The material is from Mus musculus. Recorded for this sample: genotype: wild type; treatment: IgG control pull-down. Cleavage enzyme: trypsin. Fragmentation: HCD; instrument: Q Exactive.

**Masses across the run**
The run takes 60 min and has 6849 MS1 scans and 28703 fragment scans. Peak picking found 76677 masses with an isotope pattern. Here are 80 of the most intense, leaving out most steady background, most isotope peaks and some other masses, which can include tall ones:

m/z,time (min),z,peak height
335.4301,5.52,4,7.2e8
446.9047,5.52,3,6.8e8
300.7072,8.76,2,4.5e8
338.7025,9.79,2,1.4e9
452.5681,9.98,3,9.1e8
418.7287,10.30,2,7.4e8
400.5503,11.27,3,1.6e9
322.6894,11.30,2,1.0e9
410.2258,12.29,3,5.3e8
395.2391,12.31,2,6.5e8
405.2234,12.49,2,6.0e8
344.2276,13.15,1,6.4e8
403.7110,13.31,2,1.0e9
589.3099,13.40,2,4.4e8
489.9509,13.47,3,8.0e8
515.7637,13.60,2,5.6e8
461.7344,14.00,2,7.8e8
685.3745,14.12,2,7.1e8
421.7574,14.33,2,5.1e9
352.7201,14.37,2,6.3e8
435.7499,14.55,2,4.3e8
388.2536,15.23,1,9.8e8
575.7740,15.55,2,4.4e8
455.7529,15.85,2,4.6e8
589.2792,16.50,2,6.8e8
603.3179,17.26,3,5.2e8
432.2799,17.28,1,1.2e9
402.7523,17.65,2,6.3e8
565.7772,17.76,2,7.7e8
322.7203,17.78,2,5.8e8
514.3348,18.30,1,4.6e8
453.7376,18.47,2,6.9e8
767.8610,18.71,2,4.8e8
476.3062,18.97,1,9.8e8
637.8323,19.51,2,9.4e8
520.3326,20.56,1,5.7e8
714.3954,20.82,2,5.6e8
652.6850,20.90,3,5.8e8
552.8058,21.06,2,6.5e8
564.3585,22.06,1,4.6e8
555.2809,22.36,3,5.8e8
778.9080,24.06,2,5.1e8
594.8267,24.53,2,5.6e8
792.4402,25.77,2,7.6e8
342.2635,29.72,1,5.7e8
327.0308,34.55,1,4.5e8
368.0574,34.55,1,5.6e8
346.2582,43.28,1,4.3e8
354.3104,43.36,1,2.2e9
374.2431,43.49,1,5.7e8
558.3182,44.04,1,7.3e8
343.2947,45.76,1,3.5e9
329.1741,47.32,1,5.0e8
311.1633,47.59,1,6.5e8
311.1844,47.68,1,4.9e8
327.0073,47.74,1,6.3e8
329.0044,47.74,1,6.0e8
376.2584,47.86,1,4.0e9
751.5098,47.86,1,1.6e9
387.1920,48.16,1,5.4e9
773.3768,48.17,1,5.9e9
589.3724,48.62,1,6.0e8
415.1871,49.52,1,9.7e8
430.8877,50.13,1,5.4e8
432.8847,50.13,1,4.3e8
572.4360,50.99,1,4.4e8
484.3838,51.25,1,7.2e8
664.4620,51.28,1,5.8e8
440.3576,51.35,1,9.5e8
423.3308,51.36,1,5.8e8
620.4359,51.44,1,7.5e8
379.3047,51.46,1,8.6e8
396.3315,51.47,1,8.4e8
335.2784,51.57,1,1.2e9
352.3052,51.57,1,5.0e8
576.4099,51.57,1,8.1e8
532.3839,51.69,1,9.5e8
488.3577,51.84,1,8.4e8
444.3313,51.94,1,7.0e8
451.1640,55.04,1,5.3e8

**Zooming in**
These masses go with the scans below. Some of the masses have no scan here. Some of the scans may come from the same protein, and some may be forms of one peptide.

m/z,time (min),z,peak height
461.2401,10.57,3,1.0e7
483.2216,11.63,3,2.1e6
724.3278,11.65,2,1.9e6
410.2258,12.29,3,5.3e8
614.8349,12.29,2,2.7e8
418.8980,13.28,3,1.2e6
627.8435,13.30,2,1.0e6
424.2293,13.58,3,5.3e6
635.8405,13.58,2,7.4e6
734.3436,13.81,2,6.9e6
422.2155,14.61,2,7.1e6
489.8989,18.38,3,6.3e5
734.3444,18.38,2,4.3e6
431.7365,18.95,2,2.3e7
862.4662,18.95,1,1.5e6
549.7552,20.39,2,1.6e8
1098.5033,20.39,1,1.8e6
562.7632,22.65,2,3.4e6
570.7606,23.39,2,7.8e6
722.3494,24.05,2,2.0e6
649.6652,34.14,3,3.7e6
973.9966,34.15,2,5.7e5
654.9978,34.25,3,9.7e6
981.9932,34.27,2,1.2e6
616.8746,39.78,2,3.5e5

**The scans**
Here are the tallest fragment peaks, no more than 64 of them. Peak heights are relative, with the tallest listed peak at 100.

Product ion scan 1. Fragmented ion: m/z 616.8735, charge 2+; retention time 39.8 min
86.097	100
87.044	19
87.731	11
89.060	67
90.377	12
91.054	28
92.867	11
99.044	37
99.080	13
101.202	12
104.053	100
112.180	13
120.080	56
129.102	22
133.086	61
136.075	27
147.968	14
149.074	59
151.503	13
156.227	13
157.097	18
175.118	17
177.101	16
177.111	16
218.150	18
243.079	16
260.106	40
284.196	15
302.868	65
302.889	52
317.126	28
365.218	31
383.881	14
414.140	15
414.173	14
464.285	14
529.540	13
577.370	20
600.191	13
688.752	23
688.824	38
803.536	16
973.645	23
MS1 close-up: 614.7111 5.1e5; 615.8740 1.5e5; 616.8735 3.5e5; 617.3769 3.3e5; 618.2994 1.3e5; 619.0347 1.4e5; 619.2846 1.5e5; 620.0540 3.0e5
Interpreted peaks:
218.150	y2
365.218	y3
464.285	y4
577.370	y5
803.536	y7
973.645	y9
260.106	b2
317.126	b3
129.102	y1-H2O
243.079	b2-NH3
284.196	internal GLL
86.097	L/I immonium
104.053	M immonium
120.080	F immonium
Hits:
  MQGLLLLVFAK | very strong

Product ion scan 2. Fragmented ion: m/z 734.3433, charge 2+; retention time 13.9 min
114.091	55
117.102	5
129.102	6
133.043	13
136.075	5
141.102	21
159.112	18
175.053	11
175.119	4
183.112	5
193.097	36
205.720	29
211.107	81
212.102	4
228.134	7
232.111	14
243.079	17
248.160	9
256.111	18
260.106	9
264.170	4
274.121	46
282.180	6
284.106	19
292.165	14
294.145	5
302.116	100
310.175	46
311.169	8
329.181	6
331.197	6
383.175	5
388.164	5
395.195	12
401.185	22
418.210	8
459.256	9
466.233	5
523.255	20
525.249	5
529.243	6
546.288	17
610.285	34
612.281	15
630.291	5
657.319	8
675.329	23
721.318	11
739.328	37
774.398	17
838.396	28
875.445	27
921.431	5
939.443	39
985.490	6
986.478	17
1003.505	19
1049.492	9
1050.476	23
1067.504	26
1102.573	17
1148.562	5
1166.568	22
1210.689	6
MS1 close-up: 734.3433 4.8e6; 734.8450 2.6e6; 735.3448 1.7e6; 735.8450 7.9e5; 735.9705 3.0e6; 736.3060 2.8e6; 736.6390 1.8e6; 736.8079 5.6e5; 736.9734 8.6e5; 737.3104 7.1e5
Interpreted peaks:
248.160	y2
395.195	y3
466.233	y4
523.255	y5
610.285	y6
739.328	y7
838.396	y8
939.443	y9
1067.504	y10
1166.568	y11
302.116	b2
401.185	b3
529.243	b4
630.291	b5
129.102	y1-H2O
331.197	y3-CH4SO
459.256	y5-CH4SO
546.288	y6-CH4SO
675.329	y7-CH4SO
721.318	y7-H2O
774.398	y8-CH4SO
875.445	y9-CH4SO
921.431	y9-H2O
1003.505	y10-CH4SO
1049.492	y10-H2O
1050.476	y10-NH3
525.249	y10-H2O^2+
1102.573	y11-CH4SO
1148.562	y11-H2O
284.106	b2-H2O
383.175	b3-H2O
612.281	b5-H2O
114.091	a1
274.121	a2
228.134	internal VQ
232.111	internal C[Carbamidomethyl]V-CO
260.106	internal C[Carbamidomethyl]V
311.169	internal VQT-H2O
329.181	internal VQT
388.164	internal C[Carbamidomethyl]VQ
133.043	C(cam) immonium
Hits:
  [Acetyl]-VC[Carbamidomethyl]VQTVESGAM[Oxidation]TK | strong

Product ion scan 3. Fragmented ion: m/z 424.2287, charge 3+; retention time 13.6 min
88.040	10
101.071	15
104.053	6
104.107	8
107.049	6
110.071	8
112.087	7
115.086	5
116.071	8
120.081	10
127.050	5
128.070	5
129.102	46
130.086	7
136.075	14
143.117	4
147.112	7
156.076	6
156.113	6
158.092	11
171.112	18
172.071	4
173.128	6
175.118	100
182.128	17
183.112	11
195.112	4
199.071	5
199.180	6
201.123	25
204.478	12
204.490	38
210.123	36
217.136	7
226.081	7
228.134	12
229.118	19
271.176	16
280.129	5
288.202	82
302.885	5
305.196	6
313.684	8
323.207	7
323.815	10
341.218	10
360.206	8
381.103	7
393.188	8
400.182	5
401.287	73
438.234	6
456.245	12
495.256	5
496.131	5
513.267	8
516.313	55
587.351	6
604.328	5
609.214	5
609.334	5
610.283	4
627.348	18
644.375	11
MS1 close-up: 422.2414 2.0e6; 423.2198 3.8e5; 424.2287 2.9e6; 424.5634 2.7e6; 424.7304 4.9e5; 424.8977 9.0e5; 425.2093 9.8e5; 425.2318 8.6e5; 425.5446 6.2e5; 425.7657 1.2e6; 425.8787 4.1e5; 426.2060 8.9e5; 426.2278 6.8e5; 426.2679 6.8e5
Interpreted peaks:
175.118	y1
288.202	y2
401.287	y3
516.313	y4
644.375	y5
228.134	b2
341.218	b3
171.112	b3^2+
456.245	b4
513.267	b5
158.092	y1-NH3
271.176	y2-NH3
627.348	y5-NH3
313.684	y5-H2O^2+
210.123	b2-H2O
323.207	b3-H2O
438.234	b4-H2O
495.256	b5-H2O
610.283	b6-NH3
172.071	internal GN
201.123	internal LD-CO
229.118	internal LD
400.182	internal LDGN
88.040	D immonium
101.071	Q immonium
112.087	R-NH3 immonium
Hits:
  [Acetyl]-GKLDGNQDLIR | strong

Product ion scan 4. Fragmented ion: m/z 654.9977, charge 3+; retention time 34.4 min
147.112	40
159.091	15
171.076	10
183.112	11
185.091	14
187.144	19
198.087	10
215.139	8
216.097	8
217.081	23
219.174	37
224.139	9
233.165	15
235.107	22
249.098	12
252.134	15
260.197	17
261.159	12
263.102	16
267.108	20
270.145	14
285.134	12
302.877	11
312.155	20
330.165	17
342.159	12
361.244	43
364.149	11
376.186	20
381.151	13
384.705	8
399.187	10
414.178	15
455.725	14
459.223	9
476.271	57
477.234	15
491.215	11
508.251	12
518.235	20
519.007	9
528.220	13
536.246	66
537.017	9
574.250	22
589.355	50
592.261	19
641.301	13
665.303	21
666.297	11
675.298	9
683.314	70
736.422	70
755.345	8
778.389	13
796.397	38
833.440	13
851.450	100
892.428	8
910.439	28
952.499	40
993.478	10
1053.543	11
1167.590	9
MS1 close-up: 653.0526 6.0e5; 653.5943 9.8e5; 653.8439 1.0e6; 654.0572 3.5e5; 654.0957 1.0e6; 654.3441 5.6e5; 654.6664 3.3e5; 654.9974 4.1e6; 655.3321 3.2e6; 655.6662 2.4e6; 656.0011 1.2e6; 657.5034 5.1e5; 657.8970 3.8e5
Interpreted peaks:
147.112	y1
260.197	y2
361.244	y3
476.271	y4
589.355	y5
736.422	y6
851.450	y7
952.499	y8
1053.543	y9
1167.590	y10
270.145	b2
399.187	b3
536.246	b4
683.314	b5
342.159	b5^2+
796.397	b6
910.439	b7
455.725	b7^2+
833.440	y7-H2O
252.134	b2-H2O
518.235	b4-H2O
665.303	b5-H2O
778.389	b6-H2O
892.428	b7-H2O
993.478	b8-H2O
508.251	a4
187.144	internal TI-CO
198.087	internal NT-H2O
215.139	internal TI
216.097	internal NT
217.081	internal TD
233.165	internal FL-CO
235.107	internal DF-CO
249.098	internal EH-H2O
261.159	internal FL
263.102	internal DF
267.108	internal EH
285.134	internal HF
312.155	internal LDT-H2O
330.165	internal LDT
364.149	internal TDF
376.186	internal DFL
381.151	internal NEH
414.178	internal EHF
477.234	internal TDFL
491.215	internal DFLD
528.220	internal NEHF
Hits:
  [Acetyl]-LNEHFLNTTDFLDTIK | strong

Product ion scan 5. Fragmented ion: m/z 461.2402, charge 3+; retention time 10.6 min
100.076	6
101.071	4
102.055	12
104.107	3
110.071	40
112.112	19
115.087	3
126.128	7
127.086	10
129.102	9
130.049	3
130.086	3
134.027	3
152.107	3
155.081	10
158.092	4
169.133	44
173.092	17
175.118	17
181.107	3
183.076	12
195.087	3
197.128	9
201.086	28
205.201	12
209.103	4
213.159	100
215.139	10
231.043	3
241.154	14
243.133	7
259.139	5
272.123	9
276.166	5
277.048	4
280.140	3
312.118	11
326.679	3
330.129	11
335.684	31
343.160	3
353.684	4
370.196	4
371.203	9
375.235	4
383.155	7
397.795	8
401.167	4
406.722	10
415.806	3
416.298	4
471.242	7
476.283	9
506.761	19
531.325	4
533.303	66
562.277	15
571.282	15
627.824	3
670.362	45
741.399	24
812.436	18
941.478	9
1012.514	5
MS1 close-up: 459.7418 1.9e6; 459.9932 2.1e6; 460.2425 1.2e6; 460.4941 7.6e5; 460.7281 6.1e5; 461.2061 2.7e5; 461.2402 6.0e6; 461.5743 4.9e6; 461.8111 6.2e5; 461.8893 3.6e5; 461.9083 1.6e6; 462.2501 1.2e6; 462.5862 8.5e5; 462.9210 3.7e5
Interpreted peaks:
175.118	y1
276.166	y2
375.235	y3
476.283	y4
533.303	y5
670.362	y6
335.684	y6^2+
741.399	y7
371.203	y7^2+
812.436	y8
406.722	y8^2+
941.478	y9
471.242	y9^2+
1012.514	y10
506.761	y10^2+
571.282	y11^2+
627.824	y12^2+
241.154	b2
370.196	b3
158.092	y1-NH3
259.139	y2-NH3
326.679	y6-H2O^2+
562.277	y11-H2O^2+
100.076	a1
213.159	a2
173.092	internal EA-CO
181.107	internal AH-CO
183.076	internal EA-H2O
195.087	internal HG
201.086	internal EA
209.103	internal AH
215.139	internal IE-CO
243.133	internal IE
272.123	internal AEA
280.140	internal AAH
312.118	internal EAE-H2O
330.129	internal EAE
343.160	internal AEAA
401.167	internal EAEA
102.055	E immonium
110.071	H immonium
Hits:
  [Delta:H(2)C(2)]-TIEAEAAHGTVTR | moderate

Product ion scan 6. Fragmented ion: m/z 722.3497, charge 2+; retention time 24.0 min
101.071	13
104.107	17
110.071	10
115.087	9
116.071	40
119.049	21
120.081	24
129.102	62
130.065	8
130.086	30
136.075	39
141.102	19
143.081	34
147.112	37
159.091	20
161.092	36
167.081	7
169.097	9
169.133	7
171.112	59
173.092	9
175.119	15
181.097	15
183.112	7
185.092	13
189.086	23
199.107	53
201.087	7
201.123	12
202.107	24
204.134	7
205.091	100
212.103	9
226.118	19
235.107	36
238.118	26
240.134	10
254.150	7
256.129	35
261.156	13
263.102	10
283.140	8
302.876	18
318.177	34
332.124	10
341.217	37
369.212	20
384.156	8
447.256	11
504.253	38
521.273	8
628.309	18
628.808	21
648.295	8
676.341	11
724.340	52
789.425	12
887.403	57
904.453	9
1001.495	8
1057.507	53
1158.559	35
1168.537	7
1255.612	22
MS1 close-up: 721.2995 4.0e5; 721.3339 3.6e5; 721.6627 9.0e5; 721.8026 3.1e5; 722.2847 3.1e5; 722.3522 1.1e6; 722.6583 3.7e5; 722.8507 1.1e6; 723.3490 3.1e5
Interpreted peaks:
147.112	y1
261.156	y2
318.177	y3
504.253	y4
724.340	y6
887.403	y7
1057.507	y9
1158.559	y10
1255.612	y11
628.309	y11^2+
189.086	b2
129.102	y1-H2O
130.086	y1-NH3
161.092	a2
238.118	internal PTG-H2O
256.129	internal PTG
369.212	internal PTGL
384.156	internal YGY
136.075	Y immonium
159.091	W immonium
628.808	y11^2+ isotope
Hits:
  STPTGLYGYWGNK | very strong

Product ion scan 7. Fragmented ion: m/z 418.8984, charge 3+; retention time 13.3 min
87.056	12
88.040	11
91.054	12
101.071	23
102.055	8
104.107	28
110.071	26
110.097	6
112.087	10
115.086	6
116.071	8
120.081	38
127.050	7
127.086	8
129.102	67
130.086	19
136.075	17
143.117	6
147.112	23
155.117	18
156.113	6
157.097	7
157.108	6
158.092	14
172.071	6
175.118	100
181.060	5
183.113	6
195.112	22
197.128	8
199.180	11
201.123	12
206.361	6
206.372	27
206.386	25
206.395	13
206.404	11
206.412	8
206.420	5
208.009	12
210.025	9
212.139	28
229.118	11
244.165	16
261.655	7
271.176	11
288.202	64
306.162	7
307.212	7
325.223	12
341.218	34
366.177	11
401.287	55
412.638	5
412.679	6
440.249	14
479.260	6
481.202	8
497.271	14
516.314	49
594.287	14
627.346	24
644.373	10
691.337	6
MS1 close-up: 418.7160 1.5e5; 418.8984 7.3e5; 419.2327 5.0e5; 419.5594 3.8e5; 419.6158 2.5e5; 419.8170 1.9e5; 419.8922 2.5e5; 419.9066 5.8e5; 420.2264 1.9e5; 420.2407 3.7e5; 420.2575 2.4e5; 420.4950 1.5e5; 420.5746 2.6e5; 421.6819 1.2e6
Against scan 3, the neutral mass is about 15.99 Da lighter. Shared peaks include scan 3's y1, y2, y3, y4 and y5. Moved by the same mass: that scan's b2 to 212.139, b3 to 325.223, b4 to 440.249, b5 to 497.271.
Interpreted peaks:
175.118	y1
288.202	y2
401.287	y3
516.314	y4
644.373	y5
212.139	b2
325.223	b3
440.249	b4
497.271	b5
306.162	b6^2+
157.108	y1-H2O
158.092	y1-NH3
271.176	y2-NH3
627.346	y5-NH3
195.112	b2-NH3
307.212	b3-H2O
479.260	b5-H2O
594.287	b6-NH3
172.071	internal GN
201.123	internal LD-CO
229.118	internal LD
87.056	N immonium
88.040	D immonium
101.071	Q immonium
112.087	R-NH3 immonium
Hits:
  [Delta:H(2)C(2)]-GKLDGNQDLIR | strong

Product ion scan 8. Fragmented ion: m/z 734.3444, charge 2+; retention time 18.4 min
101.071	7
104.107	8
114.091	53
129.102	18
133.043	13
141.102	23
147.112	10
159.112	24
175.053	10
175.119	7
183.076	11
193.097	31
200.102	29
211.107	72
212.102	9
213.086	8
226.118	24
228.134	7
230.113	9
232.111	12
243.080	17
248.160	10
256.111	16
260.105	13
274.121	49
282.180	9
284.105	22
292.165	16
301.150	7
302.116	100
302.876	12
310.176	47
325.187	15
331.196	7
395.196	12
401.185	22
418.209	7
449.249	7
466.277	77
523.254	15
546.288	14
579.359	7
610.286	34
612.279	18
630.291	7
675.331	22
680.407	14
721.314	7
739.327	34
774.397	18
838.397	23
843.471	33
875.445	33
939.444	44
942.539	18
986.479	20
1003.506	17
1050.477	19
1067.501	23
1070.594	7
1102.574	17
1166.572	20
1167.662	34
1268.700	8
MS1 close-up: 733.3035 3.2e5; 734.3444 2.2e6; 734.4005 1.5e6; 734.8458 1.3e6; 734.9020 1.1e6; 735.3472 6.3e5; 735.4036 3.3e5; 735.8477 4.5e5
The same precursor as scan 2, but 5 min later. The peaks in common include that scan's y3, y5, y6, y7, y8, y9, y10 and y11.
Interpreted peaks:
147.112	y1
248.160	y2
395.196	y3
523.254	y5
610.286	y6
739.327	y7
838.397	y8
939.444	y9
1067.501	y10
1166.572	y11
302.116	b2
401.185	b3
630.291	b5
129.102	y1-H2O
331.196	y3-CH4SO
546.288	y6-CH4SO
675.331	y7-CH4SO
721.314	y7-H2O
774.397	y8-CH4SO
875.445	y9-CH4SO
1003.506	y10-CH4SO
1050.477	y10-NH3
1102.574	y11-CH4SO
284.105	b2-H2O
612.279	b5-H2O
114.091	a1
274.121	a2
101.071	Q immonium
133.043	C(cam) immonium
Hits:
  [Acetyl]-VC[Carbamidomethyl]VQTVESGAM[Oxidation]TK | strong

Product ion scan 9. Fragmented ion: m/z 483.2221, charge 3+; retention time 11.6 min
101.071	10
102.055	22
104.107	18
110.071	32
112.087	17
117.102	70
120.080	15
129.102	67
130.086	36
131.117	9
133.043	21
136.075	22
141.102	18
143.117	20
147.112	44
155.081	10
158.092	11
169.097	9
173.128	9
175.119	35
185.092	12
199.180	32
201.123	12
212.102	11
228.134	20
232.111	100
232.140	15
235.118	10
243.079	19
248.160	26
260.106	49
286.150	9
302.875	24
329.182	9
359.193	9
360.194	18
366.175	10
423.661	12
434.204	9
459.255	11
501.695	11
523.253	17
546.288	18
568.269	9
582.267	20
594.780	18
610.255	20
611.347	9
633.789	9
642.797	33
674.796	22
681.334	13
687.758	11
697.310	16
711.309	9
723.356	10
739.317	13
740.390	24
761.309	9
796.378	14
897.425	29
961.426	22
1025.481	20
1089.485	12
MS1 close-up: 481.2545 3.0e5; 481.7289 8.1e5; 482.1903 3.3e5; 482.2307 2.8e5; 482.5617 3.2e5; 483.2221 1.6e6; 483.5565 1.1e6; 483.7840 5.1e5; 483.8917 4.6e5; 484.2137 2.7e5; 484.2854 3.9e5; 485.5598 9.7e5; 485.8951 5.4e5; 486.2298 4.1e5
Relative to scan 8, the neutral mass is about 20.03 Da lighter. The peaks in common include scan 8's y1, y2 and y5.
Interpreted peaks:
147.112	y1
248.160	y2
523.253	y5
761.309	y7
961.426	y9
1089.485	y10
594.780	y11^2+
674.796	y12^2+
260.106	b2
129.102	y1-H2O
130.086	y1-NH3
459.255	y5-CH4SO
546.288	y6-CH4SO
697.310	y7-CH4SO
796.378	y8-CH4SO
897.425	y9-CH4SO
1025.481	y10-CH4SO
642.797	y12-CH4SO^2+
232.111	a2
329.182	internal VQT
101.071	Q immonium
133.043	C(cam) immonium
Hits:
  VC[Carbamidomethyl]VQTVESGAM[Oxidation]TK with a sodium ion in place of a proton (+21.982 Da) (unlocalised) | strong

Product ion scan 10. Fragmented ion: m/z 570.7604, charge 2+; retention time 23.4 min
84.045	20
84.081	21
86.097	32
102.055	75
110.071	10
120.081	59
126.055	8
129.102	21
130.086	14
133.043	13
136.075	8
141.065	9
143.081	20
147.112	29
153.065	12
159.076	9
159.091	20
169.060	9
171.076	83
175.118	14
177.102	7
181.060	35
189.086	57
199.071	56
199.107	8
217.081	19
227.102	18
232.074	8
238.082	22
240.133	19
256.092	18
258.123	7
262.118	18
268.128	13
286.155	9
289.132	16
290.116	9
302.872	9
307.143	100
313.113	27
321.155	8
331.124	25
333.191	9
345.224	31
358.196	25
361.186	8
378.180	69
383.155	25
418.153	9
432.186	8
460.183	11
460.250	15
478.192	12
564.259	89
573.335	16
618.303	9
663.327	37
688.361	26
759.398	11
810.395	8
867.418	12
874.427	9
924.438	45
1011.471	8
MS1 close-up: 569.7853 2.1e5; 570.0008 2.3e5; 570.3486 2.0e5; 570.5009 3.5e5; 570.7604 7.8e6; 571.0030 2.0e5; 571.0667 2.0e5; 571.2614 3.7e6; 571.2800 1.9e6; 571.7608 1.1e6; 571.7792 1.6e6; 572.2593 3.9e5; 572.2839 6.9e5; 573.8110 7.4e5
Interpreted peaks:
147.112	y1
307.143	y2
378.180	y3
564.259	y4
663.327	y5
810.395	y6
867.418	y7
924.438	y8
1011.471	y9
217.081	b2
331.124	b4
478.192	b5
129.102	y1-H2O
130.086	y1-NH3
289.132	y2-H2O
290.116	y2-NH3
199.071	b2-H2O
256.092	b3-H2O
313.113	b4-H2O
460.183	b5-H2O
102.055	a1
189.086	a2
232.074	internal AC[Carbamidomethyl]
258.123	internal WA
262.118	internal GGF
286.155	internal VW
361.186	internal GGFV
418.153	internal WAC[Carbamidomethyl]
84.081	K-NH3 immonium
120.081	F immonium
133.043	C(cam) immonium
159.091	W immonium
Hits:
  [Acetyl]-SSGGFVWAC[Carbamidomethyl]K | strong

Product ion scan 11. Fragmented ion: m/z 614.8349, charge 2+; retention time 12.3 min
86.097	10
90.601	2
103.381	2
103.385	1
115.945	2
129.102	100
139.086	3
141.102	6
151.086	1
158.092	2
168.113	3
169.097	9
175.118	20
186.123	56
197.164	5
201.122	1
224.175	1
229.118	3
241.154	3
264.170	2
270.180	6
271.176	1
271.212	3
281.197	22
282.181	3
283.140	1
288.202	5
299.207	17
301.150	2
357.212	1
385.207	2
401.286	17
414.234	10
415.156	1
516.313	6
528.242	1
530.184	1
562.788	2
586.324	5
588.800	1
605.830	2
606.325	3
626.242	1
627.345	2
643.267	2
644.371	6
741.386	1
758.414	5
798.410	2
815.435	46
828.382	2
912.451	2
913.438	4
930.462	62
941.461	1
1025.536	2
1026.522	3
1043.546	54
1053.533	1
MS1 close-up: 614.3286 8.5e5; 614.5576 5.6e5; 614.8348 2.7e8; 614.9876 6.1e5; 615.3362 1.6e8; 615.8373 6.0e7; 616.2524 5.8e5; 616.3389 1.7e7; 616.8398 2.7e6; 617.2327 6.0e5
Relative to scan 7, this peptide measures about 26.02 Da lighter. Recurring here: that scan's y1, y2, y3, y4 and y5. Shifted by that mass: scan 7's b2 to 186.123, b3 to 299.207, b4 to 414.234.
Interpreted peaks:
175.118	y1
288.202	y2
401.286	y3
516.313	y4
644.371	y5
758.414	y6
815.435	y7
930.462	y8
1043.546	y9
586.324	y10^2+
186.123	b2
299.207	b3
414.234	b4
828.382	b8
941.461	b9
158.092	y1-NH3
271.176	y2-NH3
627.345	y5-NH3
741.386	y6-NH3
798.410	y7-NH3
912.451	y8-H2O
913.438	y8-NH3
1025.536	y9-H2O
1026.522	y9-NH3
168.113	b2-H2O
169.097	b2-NH3
281.197	b3-H2O
282.181	b3-NH3
271.212	a3
605.830	parent-H2O^2+
606.325	parent-NH3^2+
201.122	internal LD-CO
229.118	internal LD
357.212	internal KLD
415.156	internal DGNQ
86.097	L/I immonium
Hits:
  GKLDGNQDLIR | very strong

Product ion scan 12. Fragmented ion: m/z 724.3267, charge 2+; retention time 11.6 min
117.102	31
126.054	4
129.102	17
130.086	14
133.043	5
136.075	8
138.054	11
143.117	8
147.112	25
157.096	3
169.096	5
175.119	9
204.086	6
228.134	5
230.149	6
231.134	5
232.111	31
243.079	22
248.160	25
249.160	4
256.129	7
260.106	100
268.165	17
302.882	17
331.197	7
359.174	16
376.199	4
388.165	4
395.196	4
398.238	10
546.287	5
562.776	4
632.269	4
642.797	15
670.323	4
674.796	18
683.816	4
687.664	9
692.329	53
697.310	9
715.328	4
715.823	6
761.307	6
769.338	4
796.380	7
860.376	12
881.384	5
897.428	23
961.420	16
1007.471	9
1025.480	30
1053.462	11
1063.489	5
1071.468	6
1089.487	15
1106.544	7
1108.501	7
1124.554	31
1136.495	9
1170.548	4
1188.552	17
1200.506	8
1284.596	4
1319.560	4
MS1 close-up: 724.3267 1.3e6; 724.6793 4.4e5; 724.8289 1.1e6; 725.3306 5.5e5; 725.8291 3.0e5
The same neutral mass as scan 9, at another charge and at about the same time. Shared peaks include that scan's b2, y1, y2, y7, y9, y10 and y12^2+.
Interpreted peaks:
147.112	y1
248.160	y2
395.196	y3
761.307	y7
860.376	y8
961.420	y9
1089.487	y10
1188.552	y11
674.796	y12^2+
260.106	b2
359.174	b3
1053.462	b10
1200.506	b11
129.102	y1-H2O
130.086	y1-NH3
230.149	y2-H2O
231.134	y2-NH3
331.197	y3-CH4SO
546.287	y6-CH4SO
697.310	y7-CH4SO
796.380	y8-CH4SO
897.428	y9-CH4SO
1025.480	y10-CH4SO
1071.468	y10-H2O
1124.554	y11-CH4SO
1170.548	y11-H2O
642.797	y12-CH4SO^2+
670.323	b6-NH3
1136.495	b11-CH4SO
232.111	a2
692.329	parent-CH4SO^2+
715.328	parent-H2O^2+
228.134	internal VQ
388.165	internal C[Carbamidomethyl]VQ
133.043	C(cam) immonium
Hits:
  VC[Carbamidomethyl]VQTVESGAM[Oxidation]TK with a sodium ion in place of a proton (+21.982 Da); the site is not settled | strong

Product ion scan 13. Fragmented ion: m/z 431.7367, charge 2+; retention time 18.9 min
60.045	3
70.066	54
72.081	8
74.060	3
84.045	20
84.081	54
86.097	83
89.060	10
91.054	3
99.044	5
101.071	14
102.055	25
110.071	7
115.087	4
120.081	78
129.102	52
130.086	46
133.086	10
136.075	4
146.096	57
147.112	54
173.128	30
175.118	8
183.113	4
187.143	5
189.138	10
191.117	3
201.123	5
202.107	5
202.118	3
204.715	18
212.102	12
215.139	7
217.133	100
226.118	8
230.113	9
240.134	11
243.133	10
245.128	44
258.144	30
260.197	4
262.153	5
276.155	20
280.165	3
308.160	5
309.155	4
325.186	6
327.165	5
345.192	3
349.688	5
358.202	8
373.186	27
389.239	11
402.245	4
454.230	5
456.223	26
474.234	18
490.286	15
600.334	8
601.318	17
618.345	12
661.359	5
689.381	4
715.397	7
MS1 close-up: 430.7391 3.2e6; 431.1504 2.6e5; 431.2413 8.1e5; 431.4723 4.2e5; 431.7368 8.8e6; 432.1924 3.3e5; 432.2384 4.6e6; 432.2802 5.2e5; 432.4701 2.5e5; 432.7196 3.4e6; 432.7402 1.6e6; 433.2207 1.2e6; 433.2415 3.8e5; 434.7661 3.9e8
Interpreted peaks:
147.112	y1
276.155	y2
389.239	y3
490.286	y4
618.345	y5
689.381	y6
345.192	y6^2+
245.128	b2
373.186	b3
474.234	b4
129.102	y1-H2O
130.086	y1-NH3
258.144	y2-H2O
600.334	y5-H2O
601.318	y5-NH3
456.223	b4-H2O
146.096	a1
217.133	a2
187.143	internal TL-CO
202.118	internal QT-CO
212.102	internal QT-H2O
215.139	internal TL
230.113	internal QT
243.133	internal LE
74.060	T immonium
84.045	E-H2O immonium
84.081	K-NH3 immonium
86.097	L/I immonium
101.071	Q immonium
102.055	E immonium
120.081	F immonium
Hits:
  [Delta:H(2)C(2)]-FAQTLEK | strong

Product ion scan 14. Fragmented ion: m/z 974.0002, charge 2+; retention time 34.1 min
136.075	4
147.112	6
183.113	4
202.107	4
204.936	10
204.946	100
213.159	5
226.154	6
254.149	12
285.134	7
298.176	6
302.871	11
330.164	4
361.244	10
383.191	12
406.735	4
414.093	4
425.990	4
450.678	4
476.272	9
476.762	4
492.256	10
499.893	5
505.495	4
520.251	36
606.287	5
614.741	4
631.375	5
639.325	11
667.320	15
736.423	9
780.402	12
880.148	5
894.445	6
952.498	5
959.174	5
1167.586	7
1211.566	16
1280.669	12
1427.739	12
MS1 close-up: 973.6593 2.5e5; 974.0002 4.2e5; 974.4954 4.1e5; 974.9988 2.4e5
Compared with scan 4, the neutral mass is about 15.99 Da lighter. Recurring here: scan 4's y1, y3, y4, y6, y8 and y10. Shifted by that mass: that scan's b4 to 520.251, b5 to 667.320, b6 to 780.402, b7 to 894.445.
Interpreted peaks:
147.112	y1
361.244	y3
476.272	y4
736.423	y6
952.498	y8
1167.586	y10
1280.669	y11
1427.739	y12
254.149	b2
383.191	b3
520.251	b4
667.320	b5
780.402	b6
894.445	b7
1211.566	b10
606.287	b10^2+
226.154	a2
492.256	a4
639.325	a5
285.134	internal HF
330.164	internal LDT
Hits:
  [Delta:H(2)C(2)]-LNEHFLNTTDFLDTIK | strong

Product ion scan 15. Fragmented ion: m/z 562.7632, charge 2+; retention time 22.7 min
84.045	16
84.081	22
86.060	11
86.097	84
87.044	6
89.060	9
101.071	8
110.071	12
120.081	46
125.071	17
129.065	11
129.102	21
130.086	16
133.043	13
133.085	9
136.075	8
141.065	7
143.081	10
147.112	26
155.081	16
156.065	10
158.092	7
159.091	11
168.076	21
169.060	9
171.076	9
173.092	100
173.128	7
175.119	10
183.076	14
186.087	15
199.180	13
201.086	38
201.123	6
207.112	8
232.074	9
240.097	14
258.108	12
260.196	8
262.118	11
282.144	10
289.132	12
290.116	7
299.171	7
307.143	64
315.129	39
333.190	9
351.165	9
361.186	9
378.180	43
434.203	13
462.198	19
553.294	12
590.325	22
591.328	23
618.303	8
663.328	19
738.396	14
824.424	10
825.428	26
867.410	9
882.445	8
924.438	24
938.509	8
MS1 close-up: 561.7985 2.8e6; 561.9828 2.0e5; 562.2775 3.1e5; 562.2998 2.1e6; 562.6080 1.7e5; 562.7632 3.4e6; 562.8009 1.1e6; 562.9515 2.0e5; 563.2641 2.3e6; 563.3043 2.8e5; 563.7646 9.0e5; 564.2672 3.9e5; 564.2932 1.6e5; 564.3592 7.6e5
Compared with scan 10, the neutral mass is about 15.99 Da lighter. The peaks in common include scan 10's y1, y2, y3, y5, y7 and y8. Moved by the same mass: scan 10's b2 to 201.086, b4 to 315.129, b5 to 462.198.
Interpreted peaks:
147.112	y1
307.143	y2
378.180	y3
663.328	y5
867.410	y7
924.438	y8
201.086	b2
258.108	b3
315.129	b4
462.198	b5
129.102	y1-H2O
130.086	y1-NH3
289.132	y2-H2O
290.116	y2-NH3
183.076	b2-H2O
240.097	b3-H2O
86.060	a1
173.092	a2
434.203	a5
232.074	internal AC[Carbamidomethyl]
262.118	internal GGF
361.186	internal GGFV
84.081	K-NH3 immonium
120.081	F immonium
133.043	C(cam) immonium
159.091	W immonium
Hits:
  [Delta:H(2)C(2)]-SSGGFVWAC[Carbamidomethyl]K | strong

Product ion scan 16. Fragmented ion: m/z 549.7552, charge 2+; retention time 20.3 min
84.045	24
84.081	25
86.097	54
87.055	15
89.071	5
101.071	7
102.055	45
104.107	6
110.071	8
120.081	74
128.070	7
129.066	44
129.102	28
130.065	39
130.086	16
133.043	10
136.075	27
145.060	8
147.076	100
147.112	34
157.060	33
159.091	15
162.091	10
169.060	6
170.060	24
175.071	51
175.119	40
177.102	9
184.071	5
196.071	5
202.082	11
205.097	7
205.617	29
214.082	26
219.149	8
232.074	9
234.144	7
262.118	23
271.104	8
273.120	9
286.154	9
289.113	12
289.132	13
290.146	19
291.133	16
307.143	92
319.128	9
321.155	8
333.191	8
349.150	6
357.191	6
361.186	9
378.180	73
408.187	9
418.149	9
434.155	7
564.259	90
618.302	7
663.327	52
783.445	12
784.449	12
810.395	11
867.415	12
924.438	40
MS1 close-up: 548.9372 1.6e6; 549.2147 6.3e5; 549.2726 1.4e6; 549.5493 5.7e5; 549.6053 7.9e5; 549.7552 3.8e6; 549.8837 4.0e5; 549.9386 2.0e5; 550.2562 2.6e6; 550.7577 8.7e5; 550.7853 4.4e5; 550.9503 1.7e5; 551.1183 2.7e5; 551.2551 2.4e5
Compared with scan 15, this peptide measures about 26.02 Da lighter. Shared peaks include scan 15's y1, y2, y3, y5, y7 and y8. Shifted by that mass: that scan's b2 to 175.071, b4 to 289.113.
Interpreted peaks:
147.112	y1
307.143	y2
378.180	y3
564.259	y4
663.327	y5
810.395	y6
867.415	y7
924.438	y8
175.071	b2
289.113	b4
129.102	y1-H2O
130.086	y1-NH3
289.132	y2-H2O
157.060	b2-H2O
214.082	b3-H2O
271.104	b4-H2O
147.076	a2
145.060	internal SG
177.102	internal GF-CO
184.071	internal SGG-H2O
202.082	internal SGG
205.097	internal GF
232.074	internal AC[Carbamidomethyl]
262.118	internal GGF
286.154	internal VW
349.150	internal SGGF
357.191	internal VWA
361.186	internal GGFV
84.081	K-NH3 immonium
120.081	F immonium
133.043	C(cam) immonium
159.091	W immonium
Hits:
  SSGGFVWAC[Carbamidomethyl]K | very strong

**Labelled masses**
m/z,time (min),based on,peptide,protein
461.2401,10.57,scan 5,[Delta:H(2)C(2)]-TIEAEAAHGTVTR (uncertain),"Idh2, if the peptide is right"
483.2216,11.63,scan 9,"VC[Carbamidomethyl]VQTVESGAM[Oxidation]TK plus a sodium ion in place of a proton (+21.982 Da), site not determined",Idh2
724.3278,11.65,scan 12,"VC[Carbamidomethyl]VQTVESGAM[Oxidation]TK, carrying a sodium ion in place of a proton (+21.982 Da) at an undetermined site",Idh2
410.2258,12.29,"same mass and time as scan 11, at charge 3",GKLDGNQDLIR,Idh2
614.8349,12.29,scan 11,GKLDGNQDLIR,Idh2
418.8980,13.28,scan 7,[Delta:H(2)C(2)]-GKLDGNQDLIR,Idh2
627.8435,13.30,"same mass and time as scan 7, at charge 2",[Delta:H(2)C(2)]-GKLDGNQDLIR,Idh2
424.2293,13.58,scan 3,[Acetyl]-GKLDGNQDLIR,Idh2
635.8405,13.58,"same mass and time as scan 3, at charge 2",[Acetyl]-GKLDGNQDLIR,Idh2
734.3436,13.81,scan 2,[Acetyl]-VC[Carbamidomethyl]VQTVESGAM[Oxidation]TK,Idh2
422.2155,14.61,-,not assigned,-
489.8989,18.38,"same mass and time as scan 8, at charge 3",[Acetyl]-VC[Carbamidomethyl]VQTVESGAM[Oxidation]TK,Idh2
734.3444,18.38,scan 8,[Acetyl]-VC[Carbamidomethyl]VQTVESGAM[Oxidation]TK,Idh2
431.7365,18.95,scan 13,[Delta:H(2)C(2)]-FAQTLEK,Idh2
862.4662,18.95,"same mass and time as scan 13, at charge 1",[Delta:H(2)C(2)]-FAQTLEK,Idh2
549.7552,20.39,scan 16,SSGGFVWAC[Carbamidomethyl]K,Idh2
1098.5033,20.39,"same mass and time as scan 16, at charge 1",SSGGFVWAC[Carbamidomethyl]K,Idh2
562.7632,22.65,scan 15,[Delta:H(2)C(2)]-SSGGFVWAC[Carbamidomethyl]K,Idh2
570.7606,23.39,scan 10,[Acetyl]-SSGGFVWAC[Carbamidomethyl]K,Idh2
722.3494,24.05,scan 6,STPTGLYGYWGNK,Inpp5k
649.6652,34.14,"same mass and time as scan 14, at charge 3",[Delta:H(2)C(2)]-LNEHFLNTTDFLDTIK,Idh2
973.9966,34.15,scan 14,[Delta:H(2)C(2)]-LNEHFLNTTDFLDTIK,Idh2
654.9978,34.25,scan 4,[Acetyl]-LNEHFLNTTDFLDTIK,Idh2
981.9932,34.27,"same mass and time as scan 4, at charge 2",[Acetyl]-LNEHFLNTTDFLDTIK,Idh2
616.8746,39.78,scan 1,MQGLLLLVFAK,Inpp5k

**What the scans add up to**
- Scans 1 and 6: 2 peptides of Inositol polyphosphate 5-phosphatase K (Inpp5k, Q8C5L6). These scans cover residues 111-121 and 135-147 of its 468 residues.
- Scans 2, 3, 4, 7, 8, 9, 10, 11, 12, 13, 14, 15 and 16: 5 peptides of Isocitrate dehydrogenase [NADP], mitochondrial (Idh2, P54071). These scans cover residues 300-309, 383-413 and 427-442 of its 452 residues. Scan 5 may belong here too.